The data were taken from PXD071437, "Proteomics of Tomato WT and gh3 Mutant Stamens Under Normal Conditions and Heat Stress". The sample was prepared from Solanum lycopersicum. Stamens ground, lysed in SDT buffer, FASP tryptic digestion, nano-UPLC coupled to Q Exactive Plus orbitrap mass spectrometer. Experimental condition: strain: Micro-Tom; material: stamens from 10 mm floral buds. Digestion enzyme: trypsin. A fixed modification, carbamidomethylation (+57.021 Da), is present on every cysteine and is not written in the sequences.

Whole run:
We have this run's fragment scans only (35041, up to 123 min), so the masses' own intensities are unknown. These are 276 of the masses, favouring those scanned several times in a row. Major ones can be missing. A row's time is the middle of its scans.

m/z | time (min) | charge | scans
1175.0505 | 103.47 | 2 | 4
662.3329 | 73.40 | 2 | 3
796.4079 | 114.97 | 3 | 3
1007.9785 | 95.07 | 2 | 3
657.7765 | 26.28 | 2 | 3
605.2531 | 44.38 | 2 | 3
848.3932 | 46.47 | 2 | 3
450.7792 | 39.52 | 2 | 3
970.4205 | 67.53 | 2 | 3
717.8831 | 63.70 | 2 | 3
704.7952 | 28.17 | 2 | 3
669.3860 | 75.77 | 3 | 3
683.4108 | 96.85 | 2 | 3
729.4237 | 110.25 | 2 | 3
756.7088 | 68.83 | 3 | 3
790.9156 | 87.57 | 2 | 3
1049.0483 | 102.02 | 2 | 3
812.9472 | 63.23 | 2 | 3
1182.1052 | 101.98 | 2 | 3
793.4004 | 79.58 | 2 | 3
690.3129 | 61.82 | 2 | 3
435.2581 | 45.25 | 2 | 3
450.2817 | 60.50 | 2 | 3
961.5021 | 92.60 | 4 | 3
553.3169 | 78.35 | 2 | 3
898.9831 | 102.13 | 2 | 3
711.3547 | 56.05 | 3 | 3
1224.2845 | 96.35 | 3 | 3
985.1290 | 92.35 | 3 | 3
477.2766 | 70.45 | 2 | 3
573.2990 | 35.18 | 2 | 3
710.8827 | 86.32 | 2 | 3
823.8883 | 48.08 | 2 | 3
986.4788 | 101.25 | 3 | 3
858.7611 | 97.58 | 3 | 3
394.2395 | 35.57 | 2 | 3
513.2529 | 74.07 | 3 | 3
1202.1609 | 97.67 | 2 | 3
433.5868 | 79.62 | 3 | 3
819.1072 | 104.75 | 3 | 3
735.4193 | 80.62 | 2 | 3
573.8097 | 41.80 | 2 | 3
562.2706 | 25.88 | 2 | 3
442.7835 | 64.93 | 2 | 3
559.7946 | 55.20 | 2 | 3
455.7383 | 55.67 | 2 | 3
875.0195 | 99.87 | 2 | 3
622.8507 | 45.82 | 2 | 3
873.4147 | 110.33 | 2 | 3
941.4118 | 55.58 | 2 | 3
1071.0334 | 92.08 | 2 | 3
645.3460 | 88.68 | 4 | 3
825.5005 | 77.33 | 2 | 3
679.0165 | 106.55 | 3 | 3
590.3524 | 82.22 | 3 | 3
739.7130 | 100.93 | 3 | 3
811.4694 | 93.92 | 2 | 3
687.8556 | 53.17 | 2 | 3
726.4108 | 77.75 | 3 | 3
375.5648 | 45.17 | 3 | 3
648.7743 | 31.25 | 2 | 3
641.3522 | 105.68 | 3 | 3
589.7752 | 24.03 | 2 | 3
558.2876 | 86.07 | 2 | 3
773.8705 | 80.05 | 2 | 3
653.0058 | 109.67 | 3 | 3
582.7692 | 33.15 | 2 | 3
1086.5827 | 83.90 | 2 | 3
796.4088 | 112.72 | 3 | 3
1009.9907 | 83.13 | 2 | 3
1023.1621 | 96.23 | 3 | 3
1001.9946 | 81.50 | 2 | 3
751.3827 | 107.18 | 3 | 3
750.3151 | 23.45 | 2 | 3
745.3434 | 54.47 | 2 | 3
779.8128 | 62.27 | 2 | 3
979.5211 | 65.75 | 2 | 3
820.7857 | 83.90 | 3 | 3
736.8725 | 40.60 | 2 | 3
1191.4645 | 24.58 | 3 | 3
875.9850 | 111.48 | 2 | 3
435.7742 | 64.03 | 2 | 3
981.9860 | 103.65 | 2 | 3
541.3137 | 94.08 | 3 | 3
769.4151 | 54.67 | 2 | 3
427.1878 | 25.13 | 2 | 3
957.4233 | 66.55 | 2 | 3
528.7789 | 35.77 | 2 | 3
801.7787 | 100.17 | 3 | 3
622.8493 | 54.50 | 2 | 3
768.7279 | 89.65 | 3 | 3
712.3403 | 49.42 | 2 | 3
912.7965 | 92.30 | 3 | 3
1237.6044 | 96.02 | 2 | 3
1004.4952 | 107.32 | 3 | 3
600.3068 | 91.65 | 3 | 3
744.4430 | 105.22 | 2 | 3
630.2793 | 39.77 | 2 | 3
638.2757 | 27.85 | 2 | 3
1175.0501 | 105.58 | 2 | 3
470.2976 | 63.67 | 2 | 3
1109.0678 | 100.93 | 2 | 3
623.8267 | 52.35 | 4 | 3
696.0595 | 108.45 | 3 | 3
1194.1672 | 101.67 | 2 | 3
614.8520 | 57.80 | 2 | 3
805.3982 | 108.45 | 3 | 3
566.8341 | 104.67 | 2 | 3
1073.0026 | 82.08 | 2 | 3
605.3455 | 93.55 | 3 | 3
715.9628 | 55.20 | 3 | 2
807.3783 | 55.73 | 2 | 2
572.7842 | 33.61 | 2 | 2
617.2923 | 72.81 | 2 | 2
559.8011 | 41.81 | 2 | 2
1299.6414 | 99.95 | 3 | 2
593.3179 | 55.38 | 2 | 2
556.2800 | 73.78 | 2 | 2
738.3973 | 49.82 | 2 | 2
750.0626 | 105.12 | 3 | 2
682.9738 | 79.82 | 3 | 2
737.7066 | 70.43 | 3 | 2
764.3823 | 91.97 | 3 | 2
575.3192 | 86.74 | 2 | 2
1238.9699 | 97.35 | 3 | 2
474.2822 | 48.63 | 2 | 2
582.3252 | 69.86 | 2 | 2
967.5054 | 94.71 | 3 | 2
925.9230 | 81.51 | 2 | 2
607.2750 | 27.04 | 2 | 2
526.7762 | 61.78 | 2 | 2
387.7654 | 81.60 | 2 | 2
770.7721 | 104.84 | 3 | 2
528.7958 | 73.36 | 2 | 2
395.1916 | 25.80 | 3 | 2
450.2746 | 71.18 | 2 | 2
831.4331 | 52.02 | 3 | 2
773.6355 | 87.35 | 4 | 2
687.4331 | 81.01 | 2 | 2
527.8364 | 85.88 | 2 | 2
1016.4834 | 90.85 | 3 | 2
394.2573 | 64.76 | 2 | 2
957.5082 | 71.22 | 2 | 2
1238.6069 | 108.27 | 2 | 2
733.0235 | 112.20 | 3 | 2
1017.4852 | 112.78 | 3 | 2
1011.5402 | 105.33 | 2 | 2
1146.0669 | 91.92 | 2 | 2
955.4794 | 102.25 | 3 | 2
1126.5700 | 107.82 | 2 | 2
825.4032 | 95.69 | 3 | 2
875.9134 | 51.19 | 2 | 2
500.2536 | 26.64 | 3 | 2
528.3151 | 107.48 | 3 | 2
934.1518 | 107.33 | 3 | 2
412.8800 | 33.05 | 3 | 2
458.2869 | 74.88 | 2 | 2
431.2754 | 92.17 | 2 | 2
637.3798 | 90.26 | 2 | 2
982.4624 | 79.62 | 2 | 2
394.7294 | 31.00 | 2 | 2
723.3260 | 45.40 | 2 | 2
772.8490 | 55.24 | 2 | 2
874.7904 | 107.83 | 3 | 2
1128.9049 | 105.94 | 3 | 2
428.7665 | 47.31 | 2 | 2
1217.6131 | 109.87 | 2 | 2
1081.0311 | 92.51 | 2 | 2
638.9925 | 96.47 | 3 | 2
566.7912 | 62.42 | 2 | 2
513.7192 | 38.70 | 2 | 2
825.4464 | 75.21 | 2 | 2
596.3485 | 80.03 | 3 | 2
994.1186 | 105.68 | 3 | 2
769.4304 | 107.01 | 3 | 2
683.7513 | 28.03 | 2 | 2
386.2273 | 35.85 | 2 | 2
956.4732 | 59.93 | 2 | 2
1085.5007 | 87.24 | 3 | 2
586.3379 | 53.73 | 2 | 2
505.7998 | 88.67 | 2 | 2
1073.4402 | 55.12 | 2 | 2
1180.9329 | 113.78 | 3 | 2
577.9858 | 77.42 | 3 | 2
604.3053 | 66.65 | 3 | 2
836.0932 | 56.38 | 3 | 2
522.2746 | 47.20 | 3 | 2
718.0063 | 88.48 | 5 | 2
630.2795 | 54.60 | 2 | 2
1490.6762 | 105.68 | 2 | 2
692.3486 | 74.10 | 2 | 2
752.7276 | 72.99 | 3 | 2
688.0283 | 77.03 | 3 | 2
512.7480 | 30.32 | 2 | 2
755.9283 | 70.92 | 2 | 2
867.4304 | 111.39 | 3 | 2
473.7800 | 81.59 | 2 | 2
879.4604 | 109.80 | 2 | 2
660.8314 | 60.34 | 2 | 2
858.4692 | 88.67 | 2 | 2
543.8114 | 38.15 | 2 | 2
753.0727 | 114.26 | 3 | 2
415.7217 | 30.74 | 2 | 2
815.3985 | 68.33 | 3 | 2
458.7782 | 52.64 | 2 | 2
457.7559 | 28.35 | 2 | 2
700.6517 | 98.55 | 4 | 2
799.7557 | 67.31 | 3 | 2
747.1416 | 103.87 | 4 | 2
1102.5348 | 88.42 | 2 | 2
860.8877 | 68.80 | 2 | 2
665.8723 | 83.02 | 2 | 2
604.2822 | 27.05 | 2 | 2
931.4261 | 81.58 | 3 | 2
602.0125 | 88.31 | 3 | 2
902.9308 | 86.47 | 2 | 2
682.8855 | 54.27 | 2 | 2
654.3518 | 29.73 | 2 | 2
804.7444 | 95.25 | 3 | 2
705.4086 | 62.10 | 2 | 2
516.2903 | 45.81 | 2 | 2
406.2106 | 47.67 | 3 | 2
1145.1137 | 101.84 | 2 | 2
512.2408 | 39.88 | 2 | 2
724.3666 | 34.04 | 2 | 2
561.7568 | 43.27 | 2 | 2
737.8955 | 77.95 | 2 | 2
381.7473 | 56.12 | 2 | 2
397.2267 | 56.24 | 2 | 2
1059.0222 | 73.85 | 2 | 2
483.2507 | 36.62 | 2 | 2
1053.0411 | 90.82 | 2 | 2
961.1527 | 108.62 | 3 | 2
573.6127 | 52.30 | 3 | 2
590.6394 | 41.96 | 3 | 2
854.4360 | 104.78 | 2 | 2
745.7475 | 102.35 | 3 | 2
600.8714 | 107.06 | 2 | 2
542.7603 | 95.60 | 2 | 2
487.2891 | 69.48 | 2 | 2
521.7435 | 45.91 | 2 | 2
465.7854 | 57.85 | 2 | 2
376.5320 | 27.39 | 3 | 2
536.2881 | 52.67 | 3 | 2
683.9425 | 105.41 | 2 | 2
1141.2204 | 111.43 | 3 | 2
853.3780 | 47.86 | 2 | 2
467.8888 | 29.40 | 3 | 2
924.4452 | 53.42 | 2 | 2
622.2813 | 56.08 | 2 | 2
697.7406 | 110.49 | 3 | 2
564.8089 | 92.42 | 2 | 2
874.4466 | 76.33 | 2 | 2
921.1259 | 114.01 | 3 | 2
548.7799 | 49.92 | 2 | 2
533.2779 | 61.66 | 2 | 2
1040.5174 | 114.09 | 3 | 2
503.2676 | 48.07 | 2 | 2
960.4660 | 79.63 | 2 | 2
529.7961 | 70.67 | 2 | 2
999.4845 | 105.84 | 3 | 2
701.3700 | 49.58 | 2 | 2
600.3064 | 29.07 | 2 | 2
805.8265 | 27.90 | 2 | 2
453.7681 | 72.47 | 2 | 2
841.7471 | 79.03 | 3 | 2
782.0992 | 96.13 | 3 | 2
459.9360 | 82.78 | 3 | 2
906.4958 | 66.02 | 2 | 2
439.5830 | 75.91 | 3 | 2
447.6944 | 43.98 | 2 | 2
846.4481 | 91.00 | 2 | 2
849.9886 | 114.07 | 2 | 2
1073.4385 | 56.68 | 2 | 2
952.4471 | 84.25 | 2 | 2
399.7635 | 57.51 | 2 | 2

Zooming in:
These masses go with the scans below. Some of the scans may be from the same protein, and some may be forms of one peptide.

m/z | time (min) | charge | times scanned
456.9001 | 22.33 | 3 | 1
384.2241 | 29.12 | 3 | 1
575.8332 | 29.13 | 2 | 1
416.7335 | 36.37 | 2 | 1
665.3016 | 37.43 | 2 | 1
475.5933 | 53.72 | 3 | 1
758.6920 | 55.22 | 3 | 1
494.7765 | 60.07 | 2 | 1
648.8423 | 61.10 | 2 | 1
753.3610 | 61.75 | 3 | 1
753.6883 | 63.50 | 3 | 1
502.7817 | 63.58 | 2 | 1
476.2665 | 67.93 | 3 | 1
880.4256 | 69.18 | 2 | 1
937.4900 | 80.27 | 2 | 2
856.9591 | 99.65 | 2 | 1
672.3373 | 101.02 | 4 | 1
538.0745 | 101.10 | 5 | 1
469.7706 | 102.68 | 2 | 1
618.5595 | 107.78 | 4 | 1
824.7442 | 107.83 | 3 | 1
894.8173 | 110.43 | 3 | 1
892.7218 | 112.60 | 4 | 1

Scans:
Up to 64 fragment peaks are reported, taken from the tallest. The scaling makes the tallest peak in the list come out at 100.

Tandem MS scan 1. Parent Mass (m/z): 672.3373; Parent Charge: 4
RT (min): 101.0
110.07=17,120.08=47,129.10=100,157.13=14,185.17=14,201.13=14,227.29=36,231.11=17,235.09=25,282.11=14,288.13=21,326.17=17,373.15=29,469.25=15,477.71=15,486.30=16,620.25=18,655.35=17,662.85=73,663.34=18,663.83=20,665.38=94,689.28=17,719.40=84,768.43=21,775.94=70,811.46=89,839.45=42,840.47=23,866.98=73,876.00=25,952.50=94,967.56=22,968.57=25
Peptide candidates:
1) SKDSSDSTEQALLDELKALEEHLK (confidence 90%)
Ion assignments: 655.35: y5, 768.43: y6, 839.45: y7, 967.56: y8, 662.85: y11(2+), 719.40: y12(2+), 775.94: y13(2+), 811.46: y14(2+), 620.25: b6, 129.10: y1-H2O, 866.98: y15-NH3(2+), 689.28: b7-H2O, 110.07: immonium H, 968.57: y8 13C

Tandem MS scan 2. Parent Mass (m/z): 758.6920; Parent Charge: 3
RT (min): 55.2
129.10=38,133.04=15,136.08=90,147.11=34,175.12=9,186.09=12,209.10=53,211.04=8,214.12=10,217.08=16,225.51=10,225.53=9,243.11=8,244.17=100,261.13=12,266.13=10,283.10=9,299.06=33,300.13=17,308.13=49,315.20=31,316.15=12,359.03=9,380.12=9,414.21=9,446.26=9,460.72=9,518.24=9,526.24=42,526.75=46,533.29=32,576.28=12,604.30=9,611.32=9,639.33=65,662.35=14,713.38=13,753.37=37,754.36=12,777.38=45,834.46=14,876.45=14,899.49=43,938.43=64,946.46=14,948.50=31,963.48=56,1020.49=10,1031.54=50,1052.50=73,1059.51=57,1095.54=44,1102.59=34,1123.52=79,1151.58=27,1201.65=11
Peptide candidates:
1) AHGPYINGQNVCSVDM[Oxidation]SLAPK (confidence 99%)
Ion assignments: 147.11: y1, 244.17: y2, 315.20: y3, 662.35: y6, 777.38: y7, 876.45: y8, 963.48: y9, 1123.52: y10, 209.10: b2, 266.13: b3, 526.24: b5, 639.33: b6, 753.37: b7, 1052.50: b10, 526.75: b10(2+), 1151.58: b11, 576.28: b11(2+), 129.10: y1-H2O, 713.38: y7-CH4SO, 899.49: y9-CH4SO, 946.46: y9-NH3, 1059.51: y10-CH4SO, 460.72: b9-H2O(2+), 518.24: b10-NH3(2+), 186.09: int GQ, 214.12: int NV, 243.11: int QN, 300.13: int NGQ, 133.04: immonium C(cam), 136.08: immonium Y

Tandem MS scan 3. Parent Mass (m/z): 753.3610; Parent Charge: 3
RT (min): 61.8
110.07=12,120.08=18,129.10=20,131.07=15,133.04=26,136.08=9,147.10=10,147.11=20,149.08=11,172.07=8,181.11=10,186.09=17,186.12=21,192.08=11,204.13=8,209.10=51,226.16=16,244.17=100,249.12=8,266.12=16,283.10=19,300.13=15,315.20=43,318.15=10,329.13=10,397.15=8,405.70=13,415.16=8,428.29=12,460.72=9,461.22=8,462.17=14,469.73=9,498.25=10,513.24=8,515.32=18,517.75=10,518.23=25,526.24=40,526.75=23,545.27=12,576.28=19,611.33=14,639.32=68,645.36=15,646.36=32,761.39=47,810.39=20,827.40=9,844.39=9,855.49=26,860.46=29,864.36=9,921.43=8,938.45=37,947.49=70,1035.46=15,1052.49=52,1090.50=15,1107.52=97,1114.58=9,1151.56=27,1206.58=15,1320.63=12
Against scan 2, the neutral mass is about 15.99 Da lighter. Shared peaks include that scan's b6, b10, b10(2+), b11, b11(2+), y1, y2 and y3. Shifted by that mass: scan 2's y6 to 646.36, y7 to 761.39, y8 to 860.46, y9 to 947.49, y10 to 1107.52.
Peptide candidates:
1) AHGPYINGQNVCSVDMSLAPK (confidence 99%)
Ion assignments: 147.11: y1, 244.17: y2, 315.20: y3, 428.29: y4, 515.32: y5, 646.36: y6, 761.39: y7, 860.46: y8, 947.49: y9, 1107.52: y10, 1206.58: y11, 1320.63: y12, 209.10: b2, 266.12: b3, 526.24: b5, 639.32: b6, 810.39: b8, 405.70: b8(2+), 938.45: b9, 469.73: b9(2+), 1052.49: b10, 526.75: b10(2+), 1151.56: b11, 576.28: b11(2+), 129.10: y1-H2O, 226.16: y2-H2O, 1090.50: y10-NH3, 921.43: b9-NH3, 460.72: b9-H2O(2+), 461.22: b9-NH3(2+), 1035.46: b10-NH3, 517.75: b10-H2O(2+), 518.23: b10-NH3(2+), 181.11: a2, 498.25: a5, 172.07: int NG, 186.09: int GQ, 300.13: int NGQ, 318.15: int GPY, 462.17: int CSVD, 110.07: immonium H, 133.04: immonium C(cam), 136.08: immonium Y

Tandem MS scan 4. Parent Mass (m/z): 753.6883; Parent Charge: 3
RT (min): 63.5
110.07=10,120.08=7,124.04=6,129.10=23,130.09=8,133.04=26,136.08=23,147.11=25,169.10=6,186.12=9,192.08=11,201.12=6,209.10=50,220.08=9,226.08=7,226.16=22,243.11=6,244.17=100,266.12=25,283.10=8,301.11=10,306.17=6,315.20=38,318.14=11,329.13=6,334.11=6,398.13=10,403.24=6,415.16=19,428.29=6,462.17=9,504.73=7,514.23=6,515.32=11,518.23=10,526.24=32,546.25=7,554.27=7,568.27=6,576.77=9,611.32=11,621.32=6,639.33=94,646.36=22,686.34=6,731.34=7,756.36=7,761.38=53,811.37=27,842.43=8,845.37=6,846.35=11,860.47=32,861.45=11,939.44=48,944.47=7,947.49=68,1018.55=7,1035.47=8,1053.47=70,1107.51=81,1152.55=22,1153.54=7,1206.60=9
Relative to scan 3, this peptide measures about 0.98 Da heavier. Shared peaks include scan 3's y4, y5, y6, y7, y8, y9, y10 and y11. Shifted by that mass, divided by the ion's charge: that scan's b8 to 811.37, b9 to 939.44, b10 to 1053.47, b11 to 1152.55, b11(2+) to 576.77.
Peptide candidates:
1) AHGPYIN[Deamidated]GQNVCSVDMSLAPK (confidence 95%)
Ion assignments: 147.11: y1, 244.17: y2, 315.20: y3, 428.29: y4, 515.32: y5, 646.36: y6, 761.38: y7, 860.47: y8, 947.49: y9, 1107.51: y10, 1206.60: y11, 209.10: b2, 266.12: b3, 526.24: b5, 639.33: b6, 811.37: b8, 939.44: b9, 1053.47: b10, 1152.55: b11, 576.77: b11(2+), 129.10: y1-H2O, 130.09: y1-NH3, 226.16: y2-H2O, 621.32: b6-H2O, 1035.47: b10-H2O, 518.23: b10-H2O(2+), 169.10: int AP, 201.12: int SL, 243.11: int QN, 301.11: int N[Deamidated]GQ, 318.14: int GPY, 334.11: int DMS, 415.16: int N[Deamidated]GQN, 462.17: int CSVD, 546.25: int PYIN[Deamidated]G, 110.07: immonium H, 133.04: immonium C(cam), 136.08: immonium Y

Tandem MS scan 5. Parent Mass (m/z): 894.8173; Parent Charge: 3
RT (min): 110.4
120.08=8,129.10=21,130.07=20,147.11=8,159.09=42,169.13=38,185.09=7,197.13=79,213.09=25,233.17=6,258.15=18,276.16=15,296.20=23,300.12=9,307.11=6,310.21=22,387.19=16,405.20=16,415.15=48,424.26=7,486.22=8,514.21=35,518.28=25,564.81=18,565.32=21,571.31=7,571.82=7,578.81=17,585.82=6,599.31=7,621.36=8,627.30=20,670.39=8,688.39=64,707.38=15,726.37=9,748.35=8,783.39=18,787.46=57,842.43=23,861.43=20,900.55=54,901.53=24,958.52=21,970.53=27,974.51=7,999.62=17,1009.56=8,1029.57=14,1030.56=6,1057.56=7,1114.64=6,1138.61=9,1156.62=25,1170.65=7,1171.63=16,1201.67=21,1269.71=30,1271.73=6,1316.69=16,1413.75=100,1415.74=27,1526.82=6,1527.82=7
Peptide candidates:
1) VPVINFGDKWIPDSDVIVGIIEEK (confidence 99%)
Ion assignments: 147.11: y1, 276.16: y2, 405.20: y3, 518.28: y4, 688.39: y6, 787.46: y7, 900.55: y8, 999.62: y9, 1114.64: y10, 1201.67: y11, 1316.69: y12, 1413.75: y13, 707.38: y13(2+), 1526.82: y14, 197.13: b2, 296.20: b3, 670.39: b6, 842.43: b8, 970.53: b9, 1156.62: b10, 578.81: b10(2+), 1269.71: b11, 129.10: y1-H2O, 258.15: y2-H2O, 387.19: y3-H2O, 1138.61: b10-H2O, 169.13: a2, 185.09: int PD-CO, 213.09: int PD, 300.12: int PDS, 310.21: int PVI, 415.15: int PDSD, 424.26: int PVIN, 514.21: int PDSDV, 627.30: int PDSDVI, 120.08: immonium F, 159.09: immonium W, 1527.82: y14 13C

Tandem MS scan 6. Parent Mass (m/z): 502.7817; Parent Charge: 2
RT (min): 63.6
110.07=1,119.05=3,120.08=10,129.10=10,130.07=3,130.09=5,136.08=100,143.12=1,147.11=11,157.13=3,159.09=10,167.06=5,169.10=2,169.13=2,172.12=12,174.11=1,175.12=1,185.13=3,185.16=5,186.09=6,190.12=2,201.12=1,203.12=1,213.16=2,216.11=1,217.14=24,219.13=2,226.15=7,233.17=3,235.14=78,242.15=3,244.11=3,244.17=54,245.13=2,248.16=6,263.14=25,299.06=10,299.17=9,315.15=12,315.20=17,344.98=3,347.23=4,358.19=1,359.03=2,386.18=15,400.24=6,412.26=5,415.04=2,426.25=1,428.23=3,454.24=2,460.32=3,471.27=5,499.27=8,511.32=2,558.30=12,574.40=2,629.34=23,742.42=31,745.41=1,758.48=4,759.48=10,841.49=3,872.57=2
Peptide candidates:
1) YVIAGWAPK (confidence 99%)
Ion assignments: 147.11: y1, 244.17: y2, 315.20: y3, 558.30: y5, 629.34: y6, 742.42: y7, 841.49: y8, 263.14: b2, 129.10: y1-H2O, 130.09: y1-NH3, 226.15: y2-H2O, 235.14: a2, 157.13: int IA-CO, 169.10: int AP, 185.13: int IA, 185.16: int VI-CO, 213.16: int VI, 242.15: int IAG, 315.15: int AGW, 386.18: int AGWA, 428.23: int IAGW, 136.08: immonium Y, 159.09: immonium W

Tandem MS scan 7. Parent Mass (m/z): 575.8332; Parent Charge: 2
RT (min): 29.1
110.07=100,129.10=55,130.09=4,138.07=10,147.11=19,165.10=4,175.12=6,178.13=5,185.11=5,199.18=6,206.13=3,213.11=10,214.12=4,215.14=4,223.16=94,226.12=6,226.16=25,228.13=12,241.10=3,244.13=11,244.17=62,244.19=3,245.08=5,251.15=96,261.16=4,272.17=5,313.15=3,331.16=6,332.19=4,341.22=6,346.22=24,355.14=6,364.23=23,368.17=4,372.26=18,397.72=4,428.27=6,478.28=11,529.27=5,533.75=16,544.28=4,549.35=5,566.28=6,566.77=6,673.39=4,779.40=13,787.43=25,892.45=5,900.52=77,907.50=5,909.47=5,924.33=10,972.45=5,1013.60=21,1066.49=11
Peptide candidates:
1) HLINVSDKPK (confidence 99%)
Ion assignments: 147.11: y1, 244.17: y2, 372.26: y3, 673.39: y6, 787.43: y7, 900.52: y8, 1013.60: y9, 251.15: b2, 364.23: b3, 478.28: b4, 779.40: b7, 907.50: b8, 129.10: y1-H2O, 130.09: y1-NH3, 226.16: y2-H2O, 346.22: b3-H2O, 223.16: a2, 214.12: int NV, 228.13: int IN, 244.13: int DK, 313.15: int SDK-H2O, 331.16: int SDK, 341.22: int LIN, 110.07: immonium H

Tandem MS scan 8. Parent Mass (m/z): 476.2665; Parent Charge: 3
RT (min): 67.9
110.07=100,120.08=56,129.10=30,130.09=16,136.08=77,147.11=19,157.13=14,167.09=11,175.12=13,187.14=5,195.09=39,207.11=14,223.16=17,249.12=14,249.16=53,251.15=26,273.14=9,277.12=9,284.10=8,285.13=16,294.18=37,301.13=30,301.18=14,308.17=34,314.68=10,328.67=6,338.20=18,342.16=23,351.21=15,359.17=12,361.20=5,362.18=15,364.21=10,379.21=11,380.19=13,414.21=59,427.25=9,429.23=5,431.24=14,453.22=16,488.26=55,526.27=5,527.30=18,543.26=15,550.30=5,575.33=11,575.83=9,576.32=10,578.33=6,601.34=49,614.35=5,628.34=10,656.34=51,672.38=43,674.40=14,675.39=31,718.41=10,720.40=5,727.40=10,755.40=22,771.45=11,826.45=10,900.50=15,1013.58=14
Peptide candidates:
1) LYHLEVALGHFK (confidence 99%)
Ion assignments: 147.11: y1, 294.18: y2, 431.24: y3, 488.26: y4, 601.34: y5, 301.18: y5(2+), 672.38: y6, 771.45: y7, 900.50: y8, 1013.58: y9, 575.83: y10(2+), 414.21: b3, 527.30: b4, 656.34: b5, 328.67: b5(2+), 755.40: b6, 826.45: b7, 129.10: y1-H2O, 130.09: y1-NH3, 249.16: a2, 628.34: a5, 167.09: int GH-CO, 195.09: int GH, 223.16: int HL-CO, 251.15: int HL, 273.14: int YH-CO, 285.13: int HF, 301.13: int YH, 308.17: int LGH, 342.16: int GHF, 362.18: int HLE-H2O, 379.21: int ALGH, 380.19: int HLE, 543.26: int YHLE, 110.07: immonium H, 120.08: immonium F, 136.08: immonium Y, 576.32: y10(2+) 13C

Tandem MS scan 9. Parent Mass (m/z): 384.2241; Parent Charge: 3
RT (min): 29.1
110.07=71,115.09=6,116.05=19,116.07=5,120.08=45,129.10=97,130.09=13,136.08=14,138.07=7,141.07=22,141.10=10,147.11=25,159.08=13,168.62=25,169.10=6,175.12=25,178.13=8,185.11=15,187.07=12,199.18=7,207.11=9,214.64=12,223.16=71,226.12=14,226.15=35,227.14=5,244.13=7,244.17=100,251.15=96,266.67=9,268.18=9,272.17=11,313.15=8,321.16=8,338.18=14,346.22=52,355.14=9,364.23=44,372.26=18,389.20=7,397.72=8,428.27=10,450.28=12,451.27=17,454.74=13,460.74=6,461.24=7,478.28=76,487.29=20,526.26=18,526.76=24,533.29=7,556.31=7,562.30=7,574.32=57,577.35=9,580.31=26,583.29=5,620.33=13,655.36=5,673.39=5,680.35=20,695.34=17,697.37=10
The same neutral mass as scan 7, at another charge and at about the same time. Shared peaks include that scan's b2, b3, b4, y1, y2, y3 and y6.
Peptide candidates:
1) HLINVSDKPK (confidence 99%)
Ion assignments: 147.11: y1, 244.17: y2, 372.26: y3, 487.29: y4, 574.32: y5, 673.39: y6, 251.15: b2, 364.23: b3, 478.28: b4, 577.35: b5, 129.10: y1-H2O, 130.09: y1-NH3, 226.15: y2-H2O, 227.14: y2-NH3, 556.31: y5-H2O, 346.22: b3-H2O, 223.16: a2, 450.28: a4, 244.13: int DK, 110.07: immonium H

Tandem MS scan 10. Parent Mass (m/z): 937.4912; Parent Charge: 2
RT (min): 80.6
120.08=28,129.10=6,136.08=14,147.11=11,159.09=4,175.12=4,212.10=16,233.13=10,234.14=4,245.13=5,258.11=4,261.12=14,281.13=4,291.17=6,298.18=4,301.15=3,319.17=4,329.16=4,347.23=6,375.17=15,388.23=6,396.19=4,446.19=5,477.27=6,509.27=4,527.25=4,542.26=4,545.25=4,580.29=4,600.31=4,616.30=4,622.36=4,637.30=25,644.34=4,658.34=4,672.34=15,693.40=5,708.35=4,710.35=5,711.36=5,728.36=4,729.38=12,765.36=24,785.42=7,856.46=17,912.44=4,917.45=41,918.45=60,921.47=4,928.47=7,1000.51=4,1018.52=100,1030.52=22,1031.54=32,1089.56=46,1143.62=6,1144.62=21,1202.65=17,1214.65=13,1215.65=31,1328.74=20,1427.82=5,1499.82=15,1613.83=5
Peptide candidates:
1) YPNPSLIAPPEFASVGSK (confidence 99%)
Ion assignments: 147.11: y1, 234.14: y2, 291.17: y3, 477.27: y5, 921.47: y9, 1018.52: y10, 1089.56: y11, 1202.65: y12, 1499.82: y15, 1613.83: y16, 261.12: b2, 375.17: b3, 672.34: b6, 785.42: b7, 856.46: b8, 129.10: y1-H2O, 1000.51: y10-H2O, 233.13: a2, 644.34: a6, 928.47: prec-H2O(2+), 212.10: int PN, 298.18: int PSL, 396.19: int PNPS, 509.27: int PNPSL, 542.26: int PPEFA, 120.08: immonium F, 136.08: immonium Y

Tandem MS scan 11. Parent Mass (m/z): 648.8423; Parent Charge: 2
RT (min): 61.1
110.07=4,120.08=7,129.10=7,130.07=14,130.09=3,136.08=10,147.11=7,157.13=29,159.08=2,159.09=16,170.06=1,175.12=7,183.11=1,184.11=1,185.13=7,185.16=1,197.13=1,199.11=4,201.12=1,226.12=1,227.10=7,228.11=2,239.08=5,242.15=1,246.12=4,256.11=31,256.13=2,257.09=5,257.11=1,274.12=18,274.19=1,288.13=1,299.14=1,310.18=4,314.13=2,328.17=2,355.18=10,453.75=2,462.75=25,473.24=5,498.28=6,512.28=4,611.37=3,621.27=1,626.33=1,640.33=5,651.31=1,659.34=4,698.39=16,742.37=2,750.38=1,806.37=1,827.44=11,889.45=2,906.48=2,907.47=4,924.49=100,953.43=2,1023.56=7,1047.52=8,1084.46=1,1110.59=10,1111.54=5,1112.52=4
Peptide candidates:
1) WSVPESLSHVR (confidence 90%)
Ion assignments: 175.12: y1, 274.19: y2, 498.28: y4, 611.37: y5, 698.39: y6, 827.44: y7, 924.49: y8, 462.75: y8(2+), 1023.56: y9, 512.28: y9(2+), 1110.59: y10, 274.12: b2, 906.48: y8-H2O, 907.47: y8-NH3, 453.75: y8-H2O(2+), 256.11: b2-H2O, 355.18: b3-H2O, 246.12: a2, 640.33: prec-NH3(2+), 183.11: int SL-H2O, 197.13: int VP, 199.11: int PE-CO, 201.12: int SL, 227.10: int PE, 314.13: int PES, 651.31: int PESLSH, 110.07: immonium H, 159.09: immonium W
Probably co-isolated: AIGTFM[Oxidation]SVYYK/2 at m/z 648.32, with 147.11: y1, 185.13: b2, 242.15: b3, 310.18: y2, 473.24: y3, 659.34: y5, 806.37: y6

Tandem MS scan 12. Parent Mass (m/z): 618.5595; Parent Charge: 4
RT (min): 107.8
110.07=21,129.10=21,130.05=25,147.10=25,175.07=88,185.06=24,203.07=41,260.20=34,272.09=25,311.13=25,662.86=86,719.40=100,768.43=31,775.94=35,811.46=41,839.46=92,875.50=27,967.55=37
Relative to scan 1, this peptide measures about 215.11 Da lighter. The peaks in common include scan 1's y6, y7, y8, y11(2+), y12(2+), y13(2+) and y14(2+).
Peptide candidates:
1) DSSDSTEQALLDELKALEEHLK (confidence 90%)
Ion assignments: 260.20: y2, 768.43: y6, 839.46: y7, 967.55: y8, 662.86: y11(2+), 719.40: y12(2+), 775.94: y13(2+), 811.46: y14(2+), 875.50: y15(2+), 203.07: b2, 129.10: y1-H2O, 185.06: b2-H2O, 272.09: b3-H2O, 175.07: a2, 110.07: immonium H

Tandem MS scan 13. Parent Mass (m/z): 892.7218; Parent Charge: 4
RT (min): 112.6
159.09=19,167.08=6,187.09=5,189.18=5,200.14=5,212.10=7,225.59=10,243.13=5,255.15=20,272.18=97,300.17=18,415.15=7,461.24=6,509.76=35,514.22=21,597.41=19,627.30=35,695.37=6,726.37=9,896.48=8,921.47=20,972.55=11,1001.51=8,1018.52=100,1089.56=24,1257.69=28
Compared with scan 10, the neutral mass is about 1693.89 Da heavier. The peaks in common include scan 10's y9, y10 and y11.
Peptide candidates:
1) WIPDSDVIVGIIEEKYPNPSLIAPPEFASVGSK (confidence 60%)
Ion assignments: 695.37: y7, 921.47: y9, 461.24: y9(2+), 1018.52: y10, 509.76: y10(2+), 1089.56: y11, 300.17: b2, 272.18: a2, 212.10: int PN, 243.13: int IE, 415.15: int PDSD, 514.22: int PDSDV, 627.30: int PDSDVI, 159.09: immonium W

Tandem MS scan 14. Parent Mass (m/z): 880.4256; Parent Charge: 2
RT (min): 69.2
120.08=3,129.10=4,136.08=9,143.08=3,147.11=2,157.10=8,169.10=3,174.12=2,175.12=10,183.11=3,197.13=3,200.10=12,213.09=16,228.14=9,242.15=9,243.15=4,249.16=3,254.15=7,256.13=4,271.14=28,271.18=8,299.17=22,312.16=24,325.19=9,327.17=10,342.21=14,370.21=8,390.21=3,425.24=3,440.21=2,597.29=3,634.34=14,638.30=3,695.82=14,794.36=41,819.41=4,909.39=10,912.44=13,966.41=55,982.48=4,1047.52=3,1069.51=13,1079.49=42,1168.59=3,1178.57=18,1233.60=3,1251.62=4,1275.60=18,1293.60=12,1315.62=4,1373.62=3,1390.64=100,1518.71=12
Peptide candidates:
1) AAVGAPDVLGDCPFSQR (confidence 99%)
Ion assignments: 175.12: y1, 390.21: y3, 634.34: y5, 794.36: y6, 909.39: y7, 966.41: y8, 1079.49: y9, 1178.57: y10, 1293.60: y11, 1390.64: y12, 695.82: y12(2+), 1518.71: y14, 143.08: b2, 242.15: b3, 299.17: b4, 370.21: b5, 1275.60: y11-H2O, 1373.62: y12-NH3, 271.18: a4, 342.21: a5, 129.10: int VG-CO, 157.10: int VG, 169.10: int AP, 213.09: int PD, 228.14: int AVG, 312.16: int PDV, 325.19: int VGAP, 425.24: int PDVL, 597.29: int PDVLGD, 120.08: immonium F

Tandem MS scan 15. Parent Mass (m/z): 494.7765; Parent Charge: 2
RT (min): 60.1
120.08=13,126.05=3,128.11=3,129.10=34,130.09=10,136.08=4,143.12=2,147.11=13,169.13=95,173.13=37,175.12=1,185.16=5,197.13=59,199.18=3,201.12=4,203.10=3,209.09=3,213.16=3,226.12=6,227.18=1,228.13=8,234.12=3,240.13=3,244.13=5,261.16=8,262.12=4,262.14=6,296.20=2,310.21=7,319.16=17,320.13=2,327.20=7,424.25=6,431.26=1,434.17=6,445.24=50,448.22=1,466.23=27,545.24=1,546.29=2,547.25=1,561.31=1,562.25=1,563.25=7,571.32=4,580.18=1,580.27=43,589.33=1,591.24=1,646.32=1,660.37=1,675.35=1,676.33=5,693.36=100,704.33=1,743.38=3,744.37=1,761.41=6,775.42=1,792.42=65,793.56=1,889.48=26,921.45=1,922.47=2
Against scan 5, the neutral mass is about 1693.89 Da lighter. Shared peaks include scan 5's b2, b3 and y1.
Peptide candidates:
1) VPVINFGDK (confidence 99%)
Ion assignments: 147.11: y1, 262.14: y2, 319.16: y3, 466.23: y4, 580.27: y5, 693.36: y6, 792.42: y7, 889.48: y8, 445.24: y8(2+), 197.13: b2, 296.20: b3, 129.10: y1-H2O, 130.09: y1-NH3, 244.13: y2-H2O, 448.22: y4-H2O, 563.25: y5-NH3, 675.35: y6-H2O, 676.33: y6-NH3, 169.13: a2, 185.16: int VI-CO, 213.16: int VI, 228.13: int IN, 234.12: int NF-CO, 262.12: int NF, 310.21: int PVI, 320.13: int FGD, 327.20: int VIN, 424.25: int PVIN, 434.17: int NFGD, 571.32: int PVINF, 120.08: immonium F

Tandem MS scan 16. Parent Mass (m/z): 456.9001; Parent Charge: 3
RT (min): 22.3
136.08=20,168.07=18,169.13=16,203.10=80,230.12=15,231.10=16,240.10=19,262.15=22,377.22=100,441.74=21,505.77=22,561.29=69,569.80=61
Peptide candidates:
1) TEQQEPVERPR (confidence 90%)
Ion assignments: 377.22: y6(2+), 441.74: y7(2+), 505.77: y8(2+), 569.80: y9(2+), 231.10: b2, 561.29: y9-NH3(2+), 203.10: a2

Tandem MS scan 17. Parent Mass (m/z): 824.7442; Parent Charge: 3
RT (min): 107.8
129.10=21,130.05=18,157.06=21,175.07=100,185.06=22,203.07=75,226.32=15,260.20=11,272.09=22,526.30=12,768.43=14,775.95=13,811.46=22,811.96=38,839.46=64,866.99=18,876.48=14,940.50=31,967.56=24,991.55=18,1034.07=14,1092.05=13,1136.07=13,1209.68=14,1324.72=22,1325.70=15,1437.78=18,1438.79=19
Peptide candidates:
1) DSSDSTEQALLDELKALEEHLK picked at isotope +1 (confidence 99%)
Ion assignments: 260.20: y2, 526.30: y4, 768.43: y6, 839.46: y7, 967.56: y8, 1209.68: y10, 1324.72: y11, 1437.78: y12, 775.95: y13(2+), 811.46: y14(2+), 1034.07: y18(2+), 203.07: b2, 129.10: y1-H2O, 866.99: y15-NH3(2+), 185.06: b2-H2O, 272.09: b3-H2O, 175.07: a2, 811.96: y14(2+) 13C, 1438.79: y12 13C

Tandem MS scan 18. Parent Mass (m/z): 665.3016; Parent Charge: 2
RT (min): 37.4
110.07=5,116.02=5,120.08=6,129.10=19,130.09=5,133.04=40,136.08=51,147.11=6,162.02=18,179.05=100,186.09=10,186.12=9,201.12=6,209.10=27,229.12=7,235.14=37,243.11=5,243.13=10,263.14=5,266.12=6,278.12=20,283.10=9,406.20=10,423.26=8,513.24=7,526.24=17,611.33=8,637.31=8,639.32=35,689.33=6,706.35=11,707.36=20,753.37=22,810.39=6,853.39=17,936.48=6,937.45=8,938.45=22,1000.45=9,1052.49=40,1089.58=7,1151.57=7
Relative to scan 3, the neutral mass is about 928.47 Da lighter. Recurring here: that scan's b2, b3, b5, b6, b8, b9, b10 and b11. Moved by the same mass: scan 3's y10 to 179.05 (y1 here).
Peptide candidates:
1) AHGPYINGQNVC (confidence 99%)
Ion assignments: 179.05: y1, 278.12: y2, 209.10: b2, 266.12: b3, 526.24: b5, 639.32: b6, 753.37: b7, 810.39: b8, 938.45: b9, 1052.49: b10, 1151.57: b11, 611.33: a6, 186.09: int GQ, 243.11: int QN, 110.07: immonium H, 133.04: immonium C(cam), 136.08: immonium Y

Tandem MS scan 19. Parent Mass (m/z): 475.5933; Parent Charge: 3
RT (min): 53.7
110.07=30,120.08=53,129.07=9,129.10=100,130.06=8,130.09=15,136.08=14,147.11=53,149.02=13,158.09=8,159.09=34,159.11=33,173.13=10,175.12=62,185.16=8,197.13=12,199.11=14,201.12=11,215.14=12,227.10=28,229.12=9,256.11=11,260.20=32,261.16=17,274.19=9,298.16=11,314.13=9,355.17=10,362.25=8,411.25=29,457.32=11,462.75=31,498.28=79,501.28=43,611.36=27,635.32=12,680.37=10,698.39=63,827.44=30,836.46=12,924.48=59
Compared with scan 11, this peptide measures about 128.09 Da heavier. Shared peaks include that scan's y1, y2, y4, y5, y6, y7, y8 and y8(2+).
Peptide candidates:
1) KWSVPESLSHVR (confidence 99%)
Ion assignments: 175.12: y1, 274.19: y2, 411.25: y3, 498.28: y4, 611.36: y5, 698.39: y6, 827.44: y7, 924.48: y8, 462.75: y8(2+), 158.09: b2(2+), 501.28: b4, 298.16: b2-NH3, 173.13: int SL-CO, 197.13: int VP, 199.11: int PE-CO, 201.12: int SL, 227.10: int PE, 314.13: int PES, 110.07: immonium H, 159.09: immonium W

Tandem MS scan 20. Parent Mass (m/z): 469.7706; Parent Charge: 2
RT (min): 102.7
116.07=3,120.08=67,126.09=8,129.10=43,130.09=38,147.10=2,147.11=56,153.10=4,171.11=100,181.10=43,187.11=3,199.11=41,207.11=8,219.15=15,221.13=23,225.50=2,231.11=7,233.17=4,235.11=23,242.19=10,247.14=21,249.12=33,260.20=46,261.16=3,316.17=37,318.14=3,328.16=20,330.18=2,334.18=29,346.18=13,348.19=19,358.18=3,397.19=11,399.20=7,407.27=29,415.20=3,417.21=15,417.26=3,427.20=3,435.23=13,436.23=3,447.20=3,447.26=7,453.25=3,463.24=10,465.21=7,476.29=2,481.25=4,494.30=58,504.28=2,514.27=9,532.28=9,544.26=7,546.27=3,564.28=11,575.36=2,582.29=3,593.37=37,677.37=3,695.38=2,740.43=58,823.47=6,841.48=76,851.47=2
Peptide candidates:
1) PTFVSFLK (confidence 99%)
Ion assignments: 147.11: y1, 260.20: y2, 407.27: y3, 494.30: y4, 593.37: y5, 740.43: y6, 841.48: y7, 199.11: b2, 346.18: b3, 532.28: b5, 129.10: y1-H2O, 130.09: y1-NH3, 242.19: y2-H2O, 476.29: y4-H2O, 575.36: y5-H2O, 823.47: y7-H2O, 181.10: b2-H2O, 328.16: b3-H2O, 514.27: b5-H2O, 171.11: a2, 504.28: a5, 187.11: int VS, 207.11: int SF-CO, 219.15: int FV-CO, 221.13: int TF-CO, 231.11: int TF-H2O, 233.17: int FL-CO, 235.11: int SF, 247.14: int FV, 249.12: int TF, 261.16: int FL, 316.17: int FVS-H2O, 334.18: int FVS, 348.19: int TFV, 447.26: int VSFL, 481.25: int FVSF, 120.08: immonium F

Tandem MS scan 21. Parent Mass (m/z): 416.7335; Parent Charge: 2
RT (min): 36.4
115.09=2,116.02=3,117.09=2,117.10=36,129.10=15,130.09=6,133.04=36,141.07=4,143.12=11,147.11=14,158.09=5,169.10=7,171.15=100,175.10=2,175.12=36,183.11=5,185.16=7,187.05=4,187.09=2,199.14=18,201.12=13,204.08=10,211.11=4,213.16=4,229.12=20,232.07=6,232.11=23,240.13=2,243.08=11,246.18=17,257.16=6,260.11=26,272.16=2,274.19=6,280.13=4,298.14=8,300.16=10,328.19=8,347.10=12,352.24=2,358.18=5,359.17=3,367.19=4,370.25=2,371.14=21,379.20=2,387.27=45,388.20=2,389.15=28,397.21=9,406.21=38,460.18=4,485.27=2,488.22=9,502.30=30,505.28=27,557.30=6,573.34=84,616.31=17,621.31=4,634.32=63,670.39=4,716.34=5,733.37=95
Peptide candidates:
1) VVEVCVK (confidence 99%)
Ion assignments: 147.11: y1, 246.18: y2, 406.21: y3, 505.28: y4, 634.32: y5, 199.14: b2, 328.19: b3, 129.10: y1-H2O, 130.09: y1-NH3, 388.20: y3-H2O, 616.31: y5-H2O, 171.15: a2, 359.17: int VCV, 371.14: int EVC-H2O, 389.15: int EVC, 488.22: int VEVC, 133.04: immonium C(cam)
Probably co-isolated: VCADLVR/2 at m/z 416.72, with 175.12: y1, 260.11: b2, 274.19: y2, 387.27: y3, 502.30: y4, 573.34: y5, 733.37: y6

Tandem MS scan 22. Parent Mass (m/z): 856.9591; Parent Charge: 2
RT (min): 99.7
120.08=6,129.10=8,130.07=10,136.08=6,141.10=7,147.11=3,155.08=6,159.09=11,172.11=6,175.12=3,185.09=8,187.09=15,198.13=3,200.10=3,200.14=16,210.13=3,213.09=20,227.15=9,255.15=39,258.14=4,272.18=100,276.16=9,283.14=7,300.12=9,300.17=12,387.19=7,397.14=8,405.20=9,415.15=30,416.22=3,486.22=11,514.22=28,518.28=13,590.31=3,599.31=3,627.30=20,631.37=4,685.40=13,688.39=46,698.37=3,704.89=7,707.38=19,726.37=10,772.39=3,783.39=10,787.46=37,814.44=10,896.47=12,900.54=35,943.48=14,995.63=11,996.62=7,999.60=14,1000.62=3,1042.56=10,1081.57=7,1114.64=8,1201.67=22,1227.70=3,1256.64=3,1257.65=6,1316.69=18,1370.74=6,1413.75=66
Against scan 5, the neutral mass is about 969.53 Da lighter. The peaks in common include scan 5's y7, y8, y9, y10, y11, y12, y13 and y13(2+).
Peptide candidates:
1) WIPDSDVIVGIIEEK (confidence 99%)
Ion assignments: 147.11: y1, 276.16: y2, 405.20: y3, 518.28: y4, 631.37: y5, 688.39: y6, 787.46: y7, 900.54: y8, 999.60: y9, 1114.64: y10, 1201.67: y11, 1316.69: y12, 1413.75: y13, 707.38: y13(2+), 300.17: b2, 129.10: y1-H2O, 258.14: y2-H2O, 387.19: y3-H2O, 698.37: y13-H2O(2+), 272.18: a2, 185.09: int PD-CO, 213.09: int PD, 300.12: int PDS, 415.15: int PDSD, 514.22: int PDSDV, 627.30: int PDSDVI, 159.09: immonium W

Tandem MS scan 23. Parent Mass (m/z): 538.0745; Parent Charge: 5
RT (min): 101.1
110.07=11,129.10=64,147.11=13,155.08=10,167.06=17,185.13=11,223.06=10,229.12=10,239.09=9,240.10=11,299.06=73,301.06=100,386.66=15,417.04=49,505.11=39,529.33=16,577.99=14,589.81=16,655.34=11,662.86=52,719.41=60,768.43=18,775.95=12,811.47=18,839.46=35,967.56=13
The same neutral mass as scan 1, in a different charge state and at about the same time. The peaks in common include that scan's y5, y6, y7, y8, y11(2+), y12(2+), y13(2+) and y14(2+).
Peptide candidates:
1) SKDSSDSTEQALLDELKALEEHLK (confidence 90%)
Ion assignments: 147.11: y1, 655.34: y5, 768.43: y6, 839.46: y7, 967.56: y8, 662.86: y11(2+), 719.41: y12(2+), 775.95: y13(2+), 811.47: y14(2+), 129.10: y1-H2O, 110.07: immonium H

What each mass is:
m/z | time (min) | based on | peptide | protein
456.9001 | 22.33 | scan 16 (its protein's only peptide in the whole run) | TEQQEPVERPR | Uncharacterized protein (A0A3Q7ITY2) (rests on one peptide)
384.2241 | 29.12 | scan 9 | HLINVSDKPK | DHAR1
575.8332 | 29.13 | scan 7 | HLINVSDKPK | DHAR1
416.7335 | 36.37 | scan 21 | VVEVCVK | DHAR1
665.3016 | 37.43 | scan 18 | AHGPYINGQNVC | DHAR1
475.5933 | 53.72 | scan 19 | KWSVPESLSHVR | DHAR1
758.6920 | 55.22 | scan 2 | AHGPYINGQNVCSVDM[Oxidation]SLAPK | DHAR1
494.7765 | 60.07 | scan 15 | VPVINFGDK | DHAR1
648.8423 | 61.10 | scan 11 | WSVPESLSHVR | DHAR1
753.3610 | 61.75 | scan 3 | AHGPYINGQNVCSVDMSLAPK | DHAR1
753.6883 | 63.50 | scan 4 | AHGPYIN[Deamidated]GQNVCSVDMSLAPK | DHAR1
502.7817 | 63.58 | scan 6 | YVIAGWAPK | DHAR1
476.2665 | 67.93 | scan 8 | LYHLEVALGHFK | DHAR1
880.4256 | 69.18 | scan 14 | AAVGAPDVLGDCPFSQR | DHAR1
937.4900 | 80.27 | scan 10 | YPNPSLIAPPEFASVGSK | DHAR1
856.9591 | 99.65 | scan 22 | WIPDSDVIVGIIEEK | DHAR1
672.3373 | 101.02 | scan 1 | SKDSSDSTEQALLDELKALEEHLK | DHAR1
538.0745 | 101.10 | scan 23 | SKDSSDSTEQALLDELKALEEHLK | DHAR1
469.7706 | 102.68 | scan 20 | PTFVSFLK | DHAR1
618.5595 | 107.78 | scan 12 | DSSDSTEQALLDELKALEEHLK | DHAR1
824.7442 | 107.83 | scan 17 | DSSDSTEQALLDELKALEEHLK picked at isotope +1 | DHAR1
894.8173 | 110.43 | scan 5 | VPVINFGDKWIPDSDVIVGIIEEK | DHAR1
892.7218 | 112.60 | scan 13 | WIPDSDVIVGIIEEKYPNPSLIAPPEFASVGSK (uncertain) | DHAR1, if the peptide is right

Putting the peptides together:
- Scans 1, 2, 3, 4, 5, 6, 7, 8, 9, 10, 11, 12, 14, 15, 17, 18, 19, 20, 21, 22 and 23: 16 peptides of Dehydroascorbate reductase 1 (DHAR1, A0A3Q7GKS5). These scans cover residues 2-25, 40-49, 60-101, 104-180 and 201-209 of its 210 residues. Scan 13 may belong here too.